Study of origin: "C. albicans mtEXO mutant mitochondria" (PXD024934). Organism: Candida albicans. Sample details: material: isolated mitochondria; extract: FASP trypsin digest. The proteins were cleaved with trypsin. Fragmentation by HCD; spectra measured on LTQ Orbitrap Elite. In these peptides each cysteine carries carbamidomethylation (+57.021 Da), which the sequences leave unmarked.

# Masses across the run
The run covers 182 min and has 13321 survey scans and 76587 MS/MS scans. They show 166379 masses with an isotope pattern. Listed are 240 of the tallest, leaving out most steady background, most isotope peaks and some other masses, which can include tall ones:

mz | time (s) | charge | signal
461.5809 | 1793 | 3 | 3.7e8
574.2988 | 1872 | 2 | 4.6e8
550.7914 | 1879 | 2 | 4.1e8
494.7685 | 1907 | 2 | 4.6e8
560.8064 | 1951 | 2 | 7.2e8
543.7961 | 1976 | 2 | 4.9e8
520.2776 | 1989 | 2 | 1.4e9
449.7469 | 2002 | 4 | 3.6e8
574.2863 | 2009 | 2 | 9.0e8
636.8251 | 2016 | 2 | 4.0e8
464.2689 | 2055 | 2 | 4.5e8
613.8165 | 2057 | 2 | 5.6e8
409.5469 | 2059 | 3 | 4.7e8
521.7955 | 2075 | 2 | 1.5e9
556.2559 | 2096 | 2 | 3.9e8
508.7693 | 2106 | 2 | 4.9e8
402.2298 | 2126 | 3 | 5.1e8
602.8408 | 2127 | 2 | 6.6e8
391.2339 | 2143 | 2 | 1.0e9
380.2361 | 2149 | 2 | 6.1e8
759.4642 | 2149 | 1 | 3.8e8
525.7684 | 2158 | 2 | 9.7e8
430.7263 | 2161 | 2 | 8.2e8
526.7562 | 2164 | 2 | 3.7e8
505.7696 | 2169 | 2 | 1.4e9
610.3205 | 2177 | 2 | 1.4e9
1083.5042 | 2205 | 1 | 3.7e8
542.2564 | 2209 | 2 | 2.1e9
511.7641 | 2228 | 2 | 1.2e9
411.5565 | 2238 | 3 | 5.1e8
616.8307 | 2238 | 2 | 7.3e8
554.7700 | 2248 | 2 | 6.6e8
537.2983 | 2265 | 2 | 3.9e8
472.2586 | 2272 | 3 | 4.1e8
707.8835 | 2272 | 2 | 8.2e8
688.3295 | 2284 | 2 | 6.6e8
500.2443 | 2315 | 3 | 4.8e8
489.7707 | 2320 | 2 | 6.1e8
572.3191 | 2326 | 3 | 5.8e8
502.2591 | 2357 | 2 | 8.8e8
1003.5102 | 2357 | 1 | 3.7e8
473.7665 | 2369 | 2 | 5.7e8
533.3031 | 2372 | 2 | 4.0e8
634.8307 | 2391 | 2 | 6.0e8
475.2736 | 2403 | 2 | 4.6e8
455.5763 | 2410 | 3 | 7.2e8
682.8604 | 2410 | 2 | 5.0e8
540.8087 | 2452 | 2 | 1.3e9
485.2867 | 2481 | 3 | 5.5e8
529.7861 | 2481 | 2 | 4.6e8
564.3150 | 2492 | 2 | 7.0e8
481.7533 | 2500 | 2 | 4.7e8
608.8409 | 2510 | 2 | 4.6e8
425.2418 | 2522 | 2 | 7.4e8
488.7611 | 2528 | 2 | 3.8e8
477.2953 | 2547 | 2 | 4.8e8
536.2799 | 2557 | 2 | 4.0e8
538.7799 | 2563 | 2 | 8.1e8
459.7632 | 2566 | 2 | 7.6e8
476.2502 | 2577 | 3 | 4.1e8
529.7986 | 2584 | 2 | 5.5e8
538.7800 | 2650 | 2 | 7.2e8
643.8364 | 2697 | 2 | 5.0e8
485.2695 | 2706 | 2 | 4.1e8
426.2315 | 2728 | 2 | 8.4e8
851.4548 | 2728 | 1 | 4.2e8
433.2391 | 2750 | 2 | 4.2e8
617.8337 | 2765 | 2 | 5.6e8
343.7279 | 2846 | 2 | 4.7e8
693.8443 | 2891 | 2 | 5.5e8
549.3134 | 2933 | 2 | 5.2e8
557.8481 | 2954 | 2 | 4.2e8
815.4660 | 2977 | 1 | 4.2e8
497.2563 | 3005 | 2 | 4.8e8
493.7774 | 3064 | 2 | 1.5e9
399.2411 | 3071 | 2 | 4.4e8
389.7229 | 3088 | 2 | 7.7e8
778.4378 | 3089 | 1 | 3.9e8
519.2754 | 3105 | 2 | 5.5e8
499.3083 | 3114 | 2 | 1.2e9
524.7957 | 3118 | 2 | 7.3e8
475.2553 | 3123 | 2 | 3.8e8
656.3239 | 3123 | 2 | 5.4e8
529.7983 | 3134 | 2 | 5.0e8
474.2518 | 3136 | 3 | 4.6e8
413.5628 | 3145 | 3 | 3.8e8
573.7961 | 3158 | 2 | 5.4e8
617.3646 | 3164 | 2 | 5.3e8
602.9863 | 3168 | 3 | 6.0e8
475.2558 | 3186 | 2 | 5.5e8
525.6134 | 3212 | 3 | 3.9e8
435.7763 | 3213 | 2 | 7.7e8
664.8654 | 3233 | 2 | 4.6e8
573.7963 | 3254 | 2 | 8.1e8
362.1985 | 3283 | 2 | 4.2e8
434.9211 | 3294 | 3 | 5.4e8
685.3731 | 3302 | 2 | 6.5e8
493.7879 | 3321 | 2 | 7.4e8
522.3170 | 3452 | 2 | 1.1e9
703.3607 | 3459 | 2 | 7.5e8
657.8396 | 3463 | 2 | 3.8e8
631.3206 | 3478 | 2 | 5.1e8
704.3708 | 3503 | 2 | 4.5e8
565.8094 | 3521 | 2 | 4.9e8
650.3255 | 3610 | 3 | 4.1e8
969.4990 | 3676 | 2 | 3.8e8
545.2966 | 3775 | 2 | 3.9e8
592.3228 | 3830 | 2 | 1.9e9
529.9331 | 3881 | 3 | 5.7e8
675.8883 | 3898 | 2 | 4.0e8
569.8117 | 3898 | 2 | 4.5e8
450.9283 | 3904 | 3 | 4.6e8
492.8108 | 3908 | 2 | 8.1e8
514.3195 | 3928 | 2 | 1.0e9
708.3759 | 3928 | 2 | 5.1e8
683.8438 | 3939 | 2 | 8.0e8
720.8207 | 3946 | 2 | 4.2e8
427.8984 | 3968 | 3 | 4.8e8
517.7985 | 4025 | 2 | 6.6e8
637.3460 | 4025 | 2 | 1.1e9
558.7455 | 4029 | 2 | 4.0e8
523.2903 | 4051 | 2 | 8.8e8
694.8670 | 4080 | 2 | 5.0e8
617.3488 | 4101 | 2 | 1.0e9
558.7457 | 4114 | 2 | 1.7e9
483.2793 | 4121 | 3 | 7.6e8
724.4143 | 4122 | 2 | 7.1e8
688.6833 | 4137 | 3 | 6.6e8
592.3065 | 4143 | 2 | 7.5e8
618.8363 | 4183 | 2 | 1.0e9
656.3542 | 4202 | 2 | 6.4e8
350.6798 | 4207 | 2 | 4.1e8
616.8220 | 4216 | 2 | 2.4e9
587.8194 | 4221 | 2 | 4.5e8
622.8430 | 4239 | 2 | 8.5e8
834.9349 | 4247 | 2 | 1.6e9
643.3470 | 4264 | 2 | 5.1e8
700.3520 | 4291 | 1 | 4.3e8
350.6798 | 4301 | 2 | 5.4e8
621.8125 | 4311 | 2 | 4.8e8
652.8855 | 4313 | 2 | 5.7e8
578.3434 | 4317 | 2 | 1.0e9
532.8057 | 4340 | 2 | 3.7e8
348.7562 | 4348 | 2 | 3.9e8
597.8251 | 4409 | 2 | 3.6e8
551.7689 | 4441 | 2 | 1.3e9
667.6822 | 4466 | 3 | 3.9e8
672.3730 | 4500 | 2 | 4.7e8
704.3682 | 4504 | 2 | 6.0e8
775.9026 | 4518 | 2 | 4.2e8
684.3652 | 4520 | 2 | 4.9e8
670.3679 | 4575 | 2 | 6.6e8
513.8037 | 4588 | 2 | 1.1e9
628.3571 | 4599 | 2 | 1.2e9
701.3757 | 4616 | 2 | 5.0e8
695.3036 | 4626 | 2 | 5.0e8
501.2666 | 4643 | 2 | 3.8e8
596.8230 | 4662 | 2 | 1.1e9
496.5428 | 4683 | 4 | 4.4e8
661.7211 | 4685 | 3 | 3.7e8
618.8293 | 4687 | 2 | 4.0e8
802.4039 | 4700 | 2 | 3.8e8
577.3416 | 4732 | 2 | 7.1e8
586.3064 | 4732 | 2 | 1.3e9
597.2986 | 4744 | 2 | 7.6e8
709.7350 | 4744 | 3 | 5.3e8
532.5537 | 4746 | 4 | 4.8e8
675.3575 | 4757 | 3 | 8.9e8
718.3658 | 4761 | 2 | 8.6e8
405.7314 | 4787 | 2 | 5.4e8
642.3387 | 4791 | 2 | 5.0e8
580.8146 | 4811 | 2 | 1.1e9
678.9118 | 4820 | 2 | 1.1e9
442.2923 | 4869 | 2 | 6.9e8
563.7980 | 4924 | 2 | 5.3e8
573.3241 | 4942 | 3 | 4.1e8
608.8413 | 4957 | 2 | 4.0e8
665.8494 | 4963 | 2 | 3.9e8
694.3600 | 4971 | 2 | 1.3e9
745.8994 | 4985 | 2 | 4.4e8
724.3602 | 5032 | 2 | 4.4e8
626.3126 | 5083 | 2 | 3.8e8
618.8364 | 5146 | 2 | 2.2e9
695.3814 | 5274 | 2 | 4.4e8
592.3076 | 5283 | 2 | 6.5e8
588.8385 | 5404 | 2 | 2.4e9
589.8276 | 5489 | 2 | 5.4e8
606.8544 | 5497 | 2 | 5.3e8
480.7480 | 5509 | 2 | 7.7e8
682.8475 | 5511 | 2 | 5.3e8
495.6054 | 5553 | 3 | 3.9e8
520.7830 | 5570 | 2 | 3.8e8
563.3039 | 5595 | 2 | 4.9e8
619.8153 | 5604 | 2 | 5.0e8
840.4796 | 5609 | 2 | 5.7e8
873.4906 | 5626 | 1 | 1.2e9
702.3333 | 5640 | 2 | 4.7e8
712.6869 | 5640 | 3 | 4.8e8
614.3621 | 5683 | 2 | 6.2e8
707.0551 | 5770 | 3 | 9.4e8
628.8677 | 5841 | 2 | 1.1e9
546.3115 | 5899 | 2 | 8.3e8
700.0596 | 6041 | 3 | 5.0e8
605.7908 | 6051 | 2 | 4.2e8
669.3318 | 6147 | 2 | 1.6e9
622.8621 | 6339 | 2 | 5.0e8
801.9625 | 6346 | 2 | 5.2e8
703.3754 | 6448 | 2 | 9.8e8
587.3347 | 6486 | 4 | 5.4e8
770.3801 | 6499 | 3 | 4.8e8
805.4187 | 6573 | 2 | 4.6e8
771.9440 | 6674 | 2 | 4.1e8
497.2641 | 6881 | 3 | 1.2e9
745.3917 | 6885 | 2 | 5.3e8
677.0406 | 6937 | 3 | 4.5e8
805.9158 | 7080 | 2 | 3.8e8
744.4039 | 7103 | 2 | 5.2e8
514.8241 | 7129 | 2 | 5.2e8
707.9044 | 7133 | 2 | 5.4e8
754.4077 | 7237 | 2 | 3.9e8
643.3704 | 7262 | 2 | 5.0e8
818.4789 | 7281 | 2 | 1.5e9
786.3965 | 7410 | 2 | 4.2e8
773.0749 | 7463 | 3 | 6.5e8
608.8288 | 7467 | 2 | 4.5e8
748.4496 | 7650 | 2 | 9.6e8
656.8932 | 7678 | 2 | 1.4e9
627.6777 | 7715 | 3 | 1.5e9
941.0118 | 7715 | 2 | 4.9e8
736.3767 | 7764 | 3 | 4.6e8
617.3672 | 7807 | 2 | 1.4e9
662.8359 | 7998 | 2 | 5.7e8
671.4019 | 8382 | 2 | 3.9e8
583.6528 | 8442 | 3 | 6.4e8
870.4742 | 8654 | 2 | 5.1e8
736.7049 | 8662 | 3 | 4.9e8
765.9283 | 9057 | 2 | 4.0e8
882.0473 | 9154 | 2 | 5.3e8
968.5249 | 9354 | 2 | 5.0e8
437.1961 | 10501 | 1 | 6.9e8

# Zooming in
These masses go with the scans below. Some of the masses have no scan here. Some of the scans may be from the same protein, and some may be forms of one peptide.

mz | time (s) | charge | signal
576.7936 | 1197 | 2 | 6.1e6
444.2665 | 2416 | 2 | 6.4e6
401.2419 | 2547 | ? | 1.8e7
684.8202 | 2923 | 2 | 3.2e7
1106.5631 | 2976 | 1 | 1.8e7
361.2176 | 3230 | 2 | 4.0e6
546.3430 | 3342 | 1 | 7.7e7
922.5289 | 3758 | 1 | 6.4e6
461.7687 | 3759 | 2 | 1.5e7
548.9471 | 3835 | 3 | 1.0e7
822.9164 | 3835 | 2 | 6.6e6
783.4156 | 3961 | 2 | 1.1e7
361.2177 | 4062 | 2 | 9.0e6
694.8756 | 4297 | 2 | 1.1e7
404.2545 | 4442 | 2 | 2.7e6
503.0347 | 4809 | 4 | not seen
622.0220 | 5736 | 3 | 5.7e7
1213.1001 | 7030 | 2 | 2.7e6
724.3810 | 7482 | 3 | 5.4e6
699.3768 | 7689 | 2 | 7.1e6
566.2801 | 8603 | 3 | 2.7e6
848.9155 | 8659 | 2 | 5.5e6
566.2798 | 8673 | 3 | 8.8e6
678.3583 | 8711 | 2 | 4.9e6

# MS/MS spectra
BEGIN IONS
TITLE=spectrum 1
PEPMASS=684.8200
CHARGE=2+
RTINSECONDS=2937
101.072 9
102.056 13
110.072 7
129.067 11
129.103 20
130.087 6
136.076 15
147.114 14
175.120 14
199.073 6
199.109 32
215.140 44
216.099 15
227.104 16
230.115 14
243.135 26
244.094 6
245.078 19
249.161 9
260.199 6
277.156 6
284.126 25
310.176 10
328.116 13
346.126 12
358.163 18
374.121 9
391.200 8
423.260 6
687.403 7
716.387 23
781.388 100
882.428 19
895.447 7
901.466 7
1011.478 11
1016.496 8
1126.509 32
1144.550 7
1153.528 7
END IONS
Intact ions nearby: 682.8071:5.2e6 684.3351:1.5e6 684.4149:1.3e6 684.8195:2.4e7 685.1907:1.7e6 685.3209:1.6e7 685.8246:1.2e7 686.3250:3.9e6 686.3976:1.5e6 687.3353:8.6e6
Labelled peaks: y1 +R at 175.120, y7 at 781.388, y7^2 at 391.200, y8 +T at 882.428, y9 +E at 1011.478, y10 +D at 1126.509, b2 +LE at 243.135, b3 +D at 358.163, a2 at 215.140, int TP at 199.109, int ED at 245.078, int DET-H2O at 328.116, int DET at 346.126, int EDE at 374.121, Imm-E at 102.056
Call: LEDETPSSSFTR
Est. probability: 90%

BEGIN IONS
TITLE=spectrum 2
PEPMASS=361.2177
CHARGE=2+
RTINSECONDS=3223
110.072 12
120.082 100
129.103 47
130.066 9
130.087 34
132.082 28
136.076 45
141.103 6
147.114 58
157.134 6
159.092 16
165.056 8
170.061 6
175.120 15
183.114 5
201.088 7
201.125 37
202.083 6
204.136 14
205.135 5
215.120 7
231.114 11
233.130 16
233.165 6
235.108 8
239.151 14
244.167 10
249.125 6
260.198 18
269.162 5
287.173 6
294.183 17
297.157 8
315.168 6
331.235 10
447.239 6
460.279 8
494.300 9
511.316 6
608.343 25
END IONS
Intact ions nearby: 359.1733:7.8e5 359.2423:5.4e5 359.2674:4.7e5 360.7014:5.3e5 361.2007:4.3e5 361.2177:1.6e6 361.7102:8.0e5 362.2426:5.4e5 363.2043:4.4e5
Labelled peaks: y1 +K at 147.114, y2 +F at 294.183, y4 +SL at 494.300, y6 +GG at 608.343, b4 at 315.168, y1-H2O at 129.103, y1-NH3 at 130.087, b4-H2O at 297.157, a4 at 287.173, int GGS at 202.083, Imm-F at 120.082
Call: IGGSLFK
Est. probability: 99%

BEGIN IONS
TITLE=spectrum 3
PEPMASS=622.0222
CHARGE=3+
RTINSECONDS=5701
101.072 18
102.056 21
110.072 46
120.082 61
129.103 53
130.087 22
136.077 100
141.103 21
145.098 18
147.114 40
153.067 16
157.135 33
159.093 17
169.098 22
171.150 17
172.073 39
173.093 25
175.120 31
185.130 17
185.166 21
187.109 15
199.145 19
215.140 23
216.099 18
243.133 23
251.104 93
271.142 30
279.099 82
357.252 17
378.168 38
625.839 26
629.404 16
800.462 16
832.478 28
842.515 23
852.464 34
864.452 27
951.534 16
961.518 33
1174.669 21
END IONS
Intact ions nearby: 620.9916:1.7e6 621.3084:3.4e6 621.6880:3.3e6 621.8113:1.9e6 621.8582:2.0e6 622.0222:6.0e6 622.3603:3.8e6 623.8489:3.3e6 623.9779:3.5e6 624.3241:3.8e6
Labelled peaks: -
Call: no confident match

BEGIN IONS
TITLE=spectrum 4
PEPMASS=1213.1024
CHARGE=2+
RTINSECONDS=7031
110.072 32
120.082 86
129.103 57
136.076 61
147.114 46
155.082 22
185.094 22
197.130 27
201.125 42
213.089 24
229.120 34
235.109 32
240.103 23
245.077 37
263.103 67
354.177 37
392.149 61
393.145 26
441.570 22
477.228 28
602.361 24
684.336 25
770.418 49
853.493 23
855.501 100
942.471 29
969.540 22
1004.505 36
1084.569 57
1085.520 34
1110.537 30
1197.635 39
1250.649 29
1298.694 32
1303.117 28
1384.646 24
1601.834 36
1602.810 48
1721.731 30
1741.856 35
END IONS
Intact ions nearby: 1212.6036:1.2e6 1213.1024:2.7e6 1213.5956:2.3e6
Labelled peaks: y1 +K at 147.114, y7 at 855.501, y8 +N at 969.540, y9 +D at 1084.569, y10 +I at 1197.635, y11 +T at 1298.694, y14 +TTT at 1601.834, b2 +FD at 263.103, b3 +E at 392.149, y1-H2O at 129.103, a2 at 235.109, int PQQ at 354.177, Imm-F at 120.082
Call: FDEIN[Deamidated]GFTTTTIDNPQQELIK
Est. probability: 75%
Next best: FDEINGFTTTTIDNPQQELIK at M+1 - 15%

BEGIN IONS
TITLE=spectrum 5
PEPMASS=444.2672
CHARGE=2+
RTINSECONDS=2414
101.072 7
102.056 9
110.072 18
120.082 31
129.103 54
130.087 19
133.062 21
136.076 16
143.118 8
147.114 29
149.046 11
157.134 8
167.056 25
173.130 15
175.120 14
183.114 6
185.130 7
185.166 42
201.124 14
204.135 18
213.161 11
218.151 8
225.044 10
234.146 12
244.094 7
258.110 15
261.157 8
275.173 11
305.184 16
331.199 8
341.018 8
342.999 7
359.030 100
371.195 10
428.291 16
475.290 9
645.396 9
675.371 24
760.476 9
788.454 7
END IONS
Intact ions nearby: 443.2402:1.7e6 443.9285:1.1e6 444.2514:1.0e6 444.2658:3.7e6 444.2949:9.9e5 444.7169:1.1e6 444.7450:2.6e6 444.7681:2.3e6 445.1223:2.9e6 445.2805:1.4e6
Labelled peaks: y1 +K at 147.114, y2 +S at 234.146, y3 +A at 305.184, y7 at 675.371, y8 +L at 788.454, b2 +VL at 213.161, y1-H2O at 129.103, y1-NH3 at 130.087, y4-NH3^2 at 201.124, a2 at 185.166, int ADA at 258.110, int LADA at 371.195
Call: VLADAIASK
Est. probability: 99%

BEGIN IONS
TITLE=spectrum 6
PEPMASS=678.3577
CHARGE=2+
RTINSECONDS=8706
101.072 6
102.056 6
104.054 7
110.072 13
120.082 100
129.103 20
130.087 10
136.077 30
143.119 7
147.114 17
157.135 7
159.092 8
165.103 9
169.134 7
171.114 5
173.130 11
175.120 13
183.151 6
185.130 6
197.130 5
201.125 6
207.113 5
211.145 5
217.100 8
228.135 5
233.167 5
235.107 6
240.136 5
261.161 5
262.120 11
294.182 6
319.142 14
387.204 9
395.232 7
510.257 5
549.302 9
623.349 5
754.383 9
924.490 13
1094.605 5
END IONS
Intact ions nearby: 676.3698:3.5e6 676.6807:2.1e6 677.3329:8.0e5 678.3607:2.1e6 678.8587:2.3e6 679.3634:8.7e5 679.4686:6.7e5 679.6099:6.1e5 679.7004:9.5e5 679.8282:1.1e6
Labelled peaks: y1 +K at 147.114, y2 +F at 294.182, y3 +T at 395.232, y4 +D at 510.257, y5 +L at 623.349, y6 +M at 754.383, y8 +GI at 924.490, y10 +GL at 1094.605, b2 +FN at 262.120, b3 +G at 319.142, y1-H2O at 129.103, y1-NH3 at 130.087, int GL-CO at 143.119, int GL at 171.114, int GLG at 228.135, Imm-M at 104.054, Imm-F at 120.082
Call: FNGLGIMLDTFK
Est. probability: 99%

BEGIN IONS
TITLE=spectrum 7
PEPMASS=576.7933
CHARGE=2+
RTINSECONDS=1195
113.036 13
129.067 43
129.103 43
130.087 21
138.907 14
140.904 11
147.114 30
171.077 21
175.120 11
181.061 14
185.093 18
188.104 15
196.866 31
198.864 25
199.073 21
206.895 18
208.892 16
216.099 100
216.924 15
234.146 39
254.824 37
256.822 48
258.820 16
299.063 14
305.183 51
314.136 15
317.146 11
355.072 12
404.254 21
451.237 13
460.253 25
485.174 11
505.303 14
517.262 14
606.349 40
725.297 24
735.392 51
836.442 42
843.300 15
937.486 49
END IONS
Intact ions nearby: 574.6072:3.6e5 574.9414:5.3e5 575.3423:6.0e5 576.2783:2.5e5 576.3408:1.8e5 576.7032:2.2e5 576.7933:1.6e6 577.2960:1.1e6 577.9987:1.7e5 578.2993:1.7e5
Labelled peaks: y1 +K at 147.114, y2 +S at 234.146, y3 +A at 305.183, y4 +V at 404.254, y5 +T at 505.303, y6 +T at 606.349, y7 +E at 735.392, y8 +T at 836.442, y9 +T at 937.486, b2 +TN at 216.099, b3 +T at 317.146, y1-H2O at 129.103, y1-NH3 at 130.087, y10-H2O^2 at 517.262, b2-NH3 at 199.073, a2 at 188.104
Call: TNTTETTVASK
Est. probability: 99%

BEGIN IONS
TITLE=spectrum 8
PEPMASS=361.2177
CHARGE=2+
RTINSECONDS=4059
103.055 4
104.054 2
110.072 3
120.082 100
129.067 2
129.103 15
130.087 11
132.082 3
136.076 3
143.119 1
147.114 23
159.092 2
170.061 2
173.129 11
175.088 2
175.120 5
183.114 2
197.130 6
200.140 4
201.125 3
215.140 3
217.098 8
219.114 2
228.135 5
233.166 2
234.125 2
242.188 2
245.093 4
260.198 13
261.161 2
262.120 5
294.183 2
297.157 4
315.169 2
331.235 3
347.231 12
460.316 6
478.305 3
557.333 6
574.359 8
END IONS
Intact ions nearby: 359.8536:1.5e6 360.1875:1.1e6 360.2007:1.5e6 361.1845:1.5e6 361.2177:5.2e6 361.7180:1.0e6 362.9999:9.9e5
Same precursor as scan 2, but 14 min later. Recurring here: scan 2's b4, y1 and y2.
Labelled peaks: y1 +K at 147.114, y2 +F at 294.183, b3 +IGG at 228.135, b4 +S at 315.169, y1-H2O at 129.103, y1-NH3 at 130.087, b4-H2O at 297.157, a2 at 143.119, a3 at 200.140, int SL-CO at 173.129, int SL-H2O at 183.114, int SL at 201.125, int LF-CO at 233.166, int LF at 261.161, Imm-F at 120.082
Call: IGGSLFK
Est. probability: 55%
Next best: anything else - 45%

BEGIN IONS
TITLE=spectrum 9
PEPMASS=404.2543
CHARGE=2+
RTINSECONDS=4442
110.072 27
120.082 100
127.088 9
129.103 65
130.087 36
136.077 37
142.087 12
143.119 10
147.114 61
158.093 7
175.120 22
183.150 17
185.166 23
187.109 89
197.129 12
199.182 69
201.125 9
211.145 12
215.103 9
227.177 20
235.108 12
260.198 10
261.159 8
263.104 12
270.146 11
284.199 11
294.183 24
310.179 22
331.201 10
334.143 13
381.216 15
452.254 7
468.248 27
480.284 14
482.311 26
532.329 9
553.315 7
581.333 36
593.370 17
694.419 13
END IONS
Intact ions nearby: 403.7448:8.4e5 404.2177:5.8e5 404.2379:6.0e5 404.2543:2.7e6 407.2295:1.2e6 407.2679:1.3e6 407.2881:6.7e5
Labelled peaks: y1 +K at 147.114, y2 +F at 294.183, y3 +S at 381.216, y4 +S at 468.248, y5 +I at 581.333, y6 +L at 694.419, b2 +LL at 227.177, y1-H2O at 129.103, y1-NH3 at 130.087, a2 at 199.182, int IS at 201.125, int SF at 235.108, Imm-F at 120.082
Call: LLISSFK
Est. probability: 85%
Next best: LLIASYK - 10%

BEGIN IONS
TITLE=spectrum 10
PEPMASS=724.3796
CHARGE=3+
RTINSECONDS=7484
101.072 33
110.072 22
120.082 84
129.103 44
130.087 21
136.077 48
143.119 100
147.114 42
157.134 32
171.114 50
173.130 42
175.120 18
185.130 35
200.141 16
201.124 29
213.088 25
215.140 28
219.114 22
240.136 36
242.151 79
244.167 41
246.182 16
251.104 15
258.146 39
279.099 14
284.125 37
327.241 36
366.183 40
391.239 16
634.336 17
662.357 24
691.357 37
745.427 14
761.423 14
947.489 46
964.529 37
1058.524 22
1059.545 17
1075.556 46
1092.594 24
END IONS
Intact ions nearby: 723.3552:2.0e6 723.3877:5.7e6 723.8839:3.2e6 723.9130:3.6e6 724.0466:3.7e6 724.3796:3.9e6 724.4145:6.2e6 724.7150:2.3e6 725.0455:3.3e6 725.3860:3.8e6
Labelled peaks: y1 +R at 175.120, y6 at 634.336, y7 +G at 691.357, b2 +AV at 171.114, b3 +S at 258.146, b3-H2O at 240.136, a2 at 143.119, Imm-H at 110.072, Imm-F at 120.082
Call: AVSIEHLILSNNGMGPFAGSR at M+1
Est. probability: 85%
Next best: anything else - 15%

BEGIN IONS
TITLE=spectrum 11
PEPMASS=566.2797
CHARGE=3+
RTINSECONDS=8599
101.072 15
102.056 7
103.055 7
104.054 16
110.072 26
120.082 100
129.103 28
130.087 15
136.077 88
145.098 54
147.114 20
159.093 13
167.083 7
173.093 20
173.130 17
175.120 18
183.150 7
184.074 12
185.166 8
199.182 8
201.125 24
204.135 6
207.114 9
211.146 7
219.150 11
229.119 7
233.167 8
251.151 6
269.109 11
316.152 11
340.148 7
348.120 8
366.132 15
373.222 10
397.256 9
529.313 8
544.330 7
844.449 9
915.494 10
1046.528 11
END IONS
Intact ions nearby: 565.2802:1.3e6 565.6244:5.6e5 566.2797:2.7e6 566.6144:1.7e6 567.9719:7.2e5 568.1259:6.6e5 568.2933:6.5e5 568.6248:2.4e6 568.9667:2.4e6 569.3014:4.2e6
Labelled peaks: y1 +K at 147.114, y3 +HI at 397.256, y4 +F at 544.330, y6 +NW at 844.449, y7 +A at 915.494, y8 +M at 1046.528, b2 +TA at 173.093, y1-H2O at 129.103, y1-NH3 at 130.087, a2 at 145.098, int DI-CO at 201.125, int DI at 229.119, int HI at 251.151, int SDI at 316.152, int YSD-H2O at 348.120, int YSD at 366.132, Imm-M at 104.054, Imm-H at 110.072, Imm-F at 120.082, Imm-Y at 136.077, Imm-W at 159.093
Call: TAYSDIMANWFHIK
Est. probability: 99%

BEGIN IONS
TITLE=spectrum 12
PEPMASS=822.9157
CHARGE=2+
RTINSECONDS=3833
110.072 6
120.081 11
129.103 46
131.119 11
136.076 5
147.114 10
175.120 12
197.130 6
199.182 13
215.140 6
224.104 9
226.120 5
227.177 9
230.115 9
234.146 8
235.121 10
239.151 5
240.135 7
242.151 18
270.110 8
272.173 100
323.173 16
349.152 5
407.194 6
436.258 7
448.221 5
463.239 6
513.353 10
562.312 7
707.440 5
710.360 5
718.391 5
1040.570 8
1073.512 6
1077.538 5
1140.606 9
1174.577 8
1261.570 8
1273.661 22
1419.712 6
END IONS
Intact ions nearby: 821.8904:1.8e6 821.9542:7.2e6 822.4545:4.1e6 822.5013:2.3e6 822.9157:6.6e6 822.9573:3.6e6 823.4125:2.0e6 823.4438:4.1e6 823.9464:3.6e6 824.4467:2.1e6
Labelled peaks: y1 +K at 147.114, y2 +S at 234.146, y10 at 1174.577, b2 +LT at 215.140, y1-H2O at 129.103, b2-H2O at 197.130, Imm-H at 110.072, Imm-F at 120.081
Call: LTANAPHQVSNMFSK
Est. probability: 90%

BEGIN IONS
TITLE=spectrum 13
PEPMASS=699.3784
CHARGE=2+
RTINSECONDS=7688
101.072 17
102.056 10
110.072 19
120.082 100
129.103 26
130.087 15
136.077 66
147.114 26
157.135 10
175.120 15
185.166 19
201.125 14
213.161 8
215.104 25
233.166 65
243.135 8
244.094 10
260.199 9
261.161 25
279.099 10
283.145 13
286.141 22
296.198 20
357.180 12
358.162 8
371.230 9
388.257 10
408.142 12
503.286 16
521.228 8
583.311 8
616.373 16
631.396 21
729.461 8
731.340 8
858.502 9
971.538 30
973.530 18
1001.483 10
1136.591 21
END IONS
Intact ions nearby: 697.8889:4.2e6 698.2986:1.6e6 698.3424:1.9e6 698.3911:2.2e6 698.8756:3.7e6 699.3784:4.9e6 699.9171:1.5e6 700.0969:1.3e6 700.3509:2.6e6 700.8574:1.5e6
Labelled peaks: y1 +K at 147.114, y2 +I at 260.199, y3 +Q at 388.257, y4 +D at 503.286, y5 +I at 616.373, y6 +I at 729.461, y7 +E at 858.502, y8 +D at 973.530, y9 +Y at 1136.591, b2 +IF at 261.161, y1-H2O at 129.103, y1-NH3 at 130.087, y3-NH3 at 371.230, a2 at 233.166, int EI at 243.135, int DQ at 244.094, int YD at 279.099, int IDQ at 357.180, int DEI at 358.162, int YDE at 408.142, int YDEI at 521.228, Imm-Q at 101.072, Imm-E at 102.056, Imm-F at 120.082, Imm-Y at 136.077
Call: IFYDEIIDQIK at M+1
Est. probability: 99%

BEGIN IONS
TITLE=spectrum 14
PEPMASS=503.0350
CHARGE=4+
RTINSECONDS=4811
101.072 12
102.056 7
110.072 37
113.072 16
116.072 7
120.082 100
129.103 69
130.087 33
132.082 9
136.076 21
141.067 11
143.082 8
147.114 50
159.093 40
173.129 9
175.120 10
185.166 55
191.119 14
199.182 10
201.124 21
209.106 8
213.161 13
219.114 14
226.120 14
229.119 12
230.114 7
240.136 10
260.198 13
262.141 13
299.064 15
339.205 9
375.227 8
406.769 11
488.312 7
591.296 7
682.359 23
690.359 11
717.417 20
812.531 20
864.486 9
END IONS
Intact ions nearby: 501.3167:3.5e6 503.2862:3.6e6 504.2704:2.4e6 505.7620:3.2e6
Labelled peaks: y1 +K at 147.114, y2 +L at 260.198, y7 at 812.531, y7^2 at 406.769, b2 +LV at 213.161, y1-H2O at 129.103, y1-NH3 at 130.087, a2 at 185.166, int AF-CO at 191.119, int VE-CO at 201.124, int HA at 209.106, int AF at 219.114, int PQ at 226.120, int VE at 229.119, int PQL at 339.205, Imm-Q at 101.072, Imm-E at 102.056, Imm-H at 110.072, Imm-F at 120.082
Call: LVEAFHAGDEKPQLITLK
Est. probability: 60%
Next best: anything else - 40%

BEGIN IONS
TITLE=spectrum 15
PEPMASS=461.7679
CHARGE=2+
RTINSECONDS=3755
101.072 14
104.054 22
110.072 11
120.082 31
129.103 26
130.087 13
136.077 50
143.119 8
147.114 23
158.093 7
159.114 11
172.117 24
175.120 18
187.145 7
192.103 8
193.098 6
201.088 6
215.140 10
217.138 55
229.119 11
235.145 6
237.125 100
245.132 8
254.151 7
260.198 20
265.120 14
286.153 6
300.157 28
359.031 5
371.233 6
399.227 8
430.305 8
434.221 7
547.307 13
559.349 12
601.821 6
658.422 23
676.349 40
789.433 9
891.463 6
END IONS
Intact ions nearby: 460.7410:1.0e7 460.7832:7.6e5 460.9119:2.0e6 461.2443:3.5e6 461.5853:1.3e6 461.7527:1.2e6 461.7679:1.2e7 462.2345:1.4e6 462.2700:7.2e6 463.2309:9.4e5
Labelled peaks: y1 +K at 147.114, y2 +L at 260.198, y4 +AV at 430.305, y5 +E at 559.349, y6 +V at 658.422, b2 +TY at 265.120, y1-H2O at 129.103, y1-NH3 at 130.087, a2 at 237.125, int VEA at 300.157, int VEAV at 399.227, Imm-Y at 136.077
Call: TYVEAVLK
Est. probability: 99%
Likely interfering peptide: MIEIMQR, charge 2, m/z 460.74; its peaks: y1 at 175.120, b2 at 245.132, y3 at 434.221, y4 at 547.307, y5 at 676.349, y6 at 789.433

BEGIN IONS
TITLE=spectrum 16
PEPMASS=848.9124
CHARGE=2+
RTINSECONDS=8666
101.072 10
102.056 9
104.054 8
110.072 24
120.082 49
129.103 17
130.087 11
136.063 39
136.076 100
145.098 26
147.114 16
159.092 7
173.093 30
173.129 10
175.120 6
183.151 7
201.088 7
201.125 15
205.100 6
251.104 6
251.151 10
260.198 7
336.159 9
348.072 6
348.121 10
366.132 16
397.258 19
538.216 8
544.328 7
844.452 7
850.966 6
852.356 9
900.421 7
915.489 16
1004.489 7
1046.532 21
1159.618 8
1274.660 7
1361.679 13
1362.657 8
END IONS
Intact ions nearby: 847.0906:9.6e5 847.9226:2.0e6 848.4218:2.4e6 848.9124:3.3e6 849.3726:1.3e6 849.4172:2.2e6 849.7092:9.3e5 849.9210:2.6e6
The same neutral mass as scan 11, at another charge. The peaks in common include that scan's b2, y1, y3, y4, y6, y7 and y8.
Labelled peaks: y1 +K at 147.114, y2 +I at 260.198, y3 +H at 397.258, y4 +F at 544.328, y6 +NW at 844.452, y7 +A at 915.489, y8 +M at 1046.532, y9 +I at 1159.618, y11 +SD at 1361.679, b2 +TA at 173.093, b3 +Y at 336.159, b5 +SD at 538.216, y1-H2O at 129.103, y1-NH3 at 130.087, a2 at 145.098, int YS at 251.104, int HI at 251.151, int YSD-H2O at 348.121, int YSD at 366.132, Imm-M at 104.054, Imm-H at 110.072, Imm-F at 120.082, Imm-Y at 136.076, Imm-W at 159.092
Call: TAYSDIMANWFHIK
Est. probability: 99%

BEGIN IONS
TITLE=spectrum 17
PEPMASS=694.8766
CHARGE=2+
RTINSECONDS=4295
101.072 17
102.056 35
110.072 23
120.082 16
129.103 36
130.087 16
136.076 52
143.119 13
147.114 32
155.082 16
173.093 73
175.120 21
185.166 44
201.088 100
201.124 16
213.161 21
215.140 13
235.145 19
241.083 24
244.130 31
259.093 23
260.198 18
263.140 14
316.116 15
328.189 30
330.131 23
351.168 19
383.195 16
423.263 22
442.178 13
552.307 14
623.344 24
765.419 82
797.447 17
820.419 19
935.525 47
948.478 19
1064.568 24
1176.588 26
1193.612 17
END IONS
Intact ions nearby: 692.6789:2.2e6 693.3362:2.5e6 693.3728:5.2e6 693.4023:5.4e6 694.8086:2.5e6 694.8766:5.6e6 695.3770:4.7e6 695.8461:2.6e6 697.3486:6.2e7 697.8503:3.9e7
Labelled peaks: y1 +R at 175.120, y7 at 820.419, y8 +Q at 948.478, y10 +DL at 1176.588, b2 +VL at 213.161, b3 +D at 328.189, b4-H2O at 423.263, b5-NH3 at 552.307, a2 at 185.166, Imm-Q at 101.072
Call: VLDLQDNTITTR
Est. probability: 90%

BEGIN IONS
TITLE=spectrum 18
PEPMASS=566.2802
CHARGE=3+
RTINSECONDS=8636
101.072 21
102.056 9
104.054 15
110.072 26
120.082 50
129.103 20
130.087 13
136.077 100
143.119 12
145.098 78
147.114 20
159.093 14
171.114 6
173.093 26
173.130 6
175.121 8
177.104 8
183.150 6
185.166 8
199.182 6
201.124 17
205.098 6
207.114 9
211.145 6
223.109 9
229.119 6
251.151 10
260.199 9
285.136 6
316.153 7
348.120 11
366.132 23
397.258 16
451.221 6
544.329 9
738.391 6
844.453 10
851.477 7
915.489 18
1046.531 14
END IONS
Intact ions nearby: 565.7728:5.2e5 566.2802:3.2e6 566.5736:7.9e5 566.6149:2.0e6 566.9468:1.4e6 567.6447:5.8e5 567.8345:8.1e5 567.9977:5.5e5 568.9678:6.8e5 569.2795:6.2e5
Same precursor as scan 11. Recurring here: scan 11's b2, y1, y3, y4, y6, y7 and y8.
Labelled peaks: y1 +K at 147.114, y2 +I at 260.199, y3 +H at 397.258, y4 +F at 544.329, y6 +NW at 844.453, y7 +A at 915.489, y8 +M at 1046.531, b2 +TA at 173.093, y1-H2O at 129.103, y1-NH3 at 130.087, a2 at 145.098, int DI-CO at 201.124, int DI at 229.119, int HI at 251.151, int FH at 285.136, int SDI at 316.153, int YSD-H2O at 348.120, int YSD at 366.132, Imm-M at 104.054, Imm-H at 110.072, Imm-F at 120.082, Imm-Y at 136.077, Imm-W at 159.093
Call: TAYSDIMANWFHIK
Est. probability: 99%

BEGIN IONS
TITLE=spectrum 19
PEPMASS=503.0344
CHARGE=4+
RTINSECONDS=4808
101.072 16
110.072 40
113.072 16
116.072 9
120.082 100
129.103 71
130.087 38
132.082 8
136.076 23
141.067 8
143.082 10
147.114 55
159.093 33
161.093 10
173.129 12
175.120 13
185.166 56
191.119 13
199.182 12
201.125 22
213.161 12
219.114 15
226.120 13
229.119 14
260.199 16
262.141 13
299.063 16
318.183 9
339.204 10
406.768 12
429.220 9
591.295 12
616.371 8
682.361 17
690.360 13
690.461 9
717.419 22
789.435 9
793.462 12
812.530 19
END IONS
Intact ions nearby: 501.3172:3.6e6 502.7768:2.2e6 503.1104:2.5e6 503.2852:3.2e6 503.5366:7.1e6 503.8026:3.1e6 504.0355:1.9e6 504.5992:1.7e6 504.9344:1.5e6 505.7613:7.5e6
Labelled peaks: y1 +K at 147.114, y2 +L at 260.199, y7 at 812.530, y7^2 at 406.768, b2 +LV at 213.161, y1-H2O at 129.103, y1-NH3 at 130.087, a2 at 185.166, int AF-CO at 191.119, int VE-CO at 201.125, int AF at 219.114, int PQ at 226.120, int VE at 229.119, int PQL at 339.204, Imm-Q at 101.072, Imm-H at 110.072, Imm-F at 120.082
Call: LVEAFHAGDEKPQLITLK
Est. probability: 60%
Next best: anything else - 40%

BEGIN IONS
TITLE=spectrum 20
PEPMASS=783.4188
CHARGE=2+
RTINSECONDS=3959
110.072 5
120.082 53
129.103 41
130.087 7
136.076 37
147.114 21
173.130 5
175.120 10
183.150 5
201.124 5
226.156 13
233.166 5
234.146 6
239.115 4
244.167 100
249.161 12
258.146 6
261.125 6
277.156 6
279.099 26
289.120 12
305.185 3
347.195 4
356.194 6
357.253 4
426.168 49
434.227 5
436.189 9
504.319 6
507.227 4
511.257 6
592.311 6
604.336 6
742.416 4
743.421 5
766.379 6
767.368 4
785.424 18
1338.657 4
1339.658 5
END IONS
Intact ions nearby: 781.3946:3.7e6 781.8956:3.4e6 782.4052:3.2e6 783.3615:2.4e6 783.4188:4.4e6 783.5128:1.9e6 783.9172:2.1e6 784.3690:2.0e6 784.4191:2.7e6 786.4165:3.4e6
Labelled peaks: y1 +K at 147.114, y2 +S at 234.146, y3 +A at 305.185, y4 +E at 434.227, y6 +GI at 604.336, y13 at 1338.657, y1-H2O at 129.103, y1-NH3 at 130.087, Imm-F at 120.082, y13 iso1 at 1339.658
Call: KVDFSGNTIGIEASK
Est. probability: 90%

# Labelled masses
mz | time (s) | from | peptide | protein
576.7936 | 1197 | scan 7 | TNTTETTVASK | OST4
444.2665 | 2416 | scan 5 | VLADAIASK | RNA1
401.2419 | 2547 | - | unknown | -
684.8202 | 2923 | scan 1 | LEDETPSSSFTR | OST4
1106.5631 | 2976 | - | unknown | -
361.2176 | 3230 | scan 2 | IGGSLFK | RNA1
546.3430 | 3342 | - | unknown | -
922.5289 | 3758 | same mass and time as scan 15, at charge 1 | TYVEAVLK | VMA5
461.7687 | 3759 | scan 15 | TYVEAVLK | VMA5
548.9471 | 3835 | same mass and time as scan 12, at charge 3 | LTANAPHQVSNMFSK | L-type lectin-like domain-containing protein (Q5A2K5)
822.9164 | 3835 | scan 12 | LTANAPHQVSNMFSK | L-type lectin-like domain-containing protein (Q5A2K5)
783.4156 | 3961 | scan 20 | KVDFSGNTIGIEASK | RNA1
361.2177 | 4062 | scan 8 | IGGSLFK (uncertain) | RNA1, if the peptide is right
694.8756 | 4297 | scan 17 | VLDLQDNTITTR | RNA1
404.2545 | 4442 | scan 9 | LLISSFK | Cyclin-D1-binding protein 1-like N-terminal domain-containing protein (A0A1D8PU13)
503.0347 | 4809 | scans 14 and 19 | LVEAFHAGDEKPQLITLK (uncertain) | RNA1, if the peptide is right
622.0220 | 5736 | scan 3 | unknown | -
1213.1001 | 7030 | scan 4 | FDEIN[Deamidated]GFTTTTIDNPQQELIK (uncertain) | Cyclin-D1-binding protein 1-like N-terminal domain-containing protein (A0A1D8PU13)
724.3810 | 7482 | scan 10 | AVSIEHLILSNNGMGPFAGSR at M+1 | RNA1
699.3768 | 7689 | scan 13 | IFYDEIIDQIK at M+1 | Cyclin-D1-binding protein 1-like N-terminal domain-containing protein (A0A1D8PU13)
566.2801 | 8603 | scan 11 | TAYSDIMANWFHIK | VMA5
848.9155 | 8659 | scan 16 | TAYSDIMANWFHIK | VMA5
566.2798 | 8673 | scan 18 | TAYSDIMANWFHIK | VMA5
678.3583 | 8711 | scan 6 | FNGLGIMLDTFK | L-type lectin-like domain-containing protein (Q5A2K5)

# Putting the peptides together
- Scans 1 and 7: 2 peptides of Dolichyl-diphosphooligosaccharide--protein glycosyltransferase 4 kDa subunit (OST4, Q9P838). These scans cover residues 35-57 of its 60 residues.
- Scans 2, 5, 10, 17 and 20: 5 peptides of GTPase-activating protein (RNA1, A0A1D8PJD7). These scans cover residues 46-60, 132-159, 231-242 and 305-313 of its 414 residues. Scans 8, 14 and 19 may belong here too.
- Scans 4, 9 and 13: 3 peptides of Cyclin-D1-binding protein 1-like N-terminal domain-containing protein (CAALFM_CR09660WA, A0A1D8PU13). These scans cover residues 35-55, 129-139 and 287-293 of its 391 residues.
- Scans 6 and 12: 2 peptides of L-type lectin-like domain-containing protein (CAALFM_C207810WA, Q5A2K5). These scans cover residues 104-118 and 169-180 of its 436 residues.
- Scans 11, 15, 16 and 18: 2 peptides of V-type proton ATPase subunit C (VMA5, Q5A2U9). These scans cover residues 291-304 and 308-315 of its 388 residues.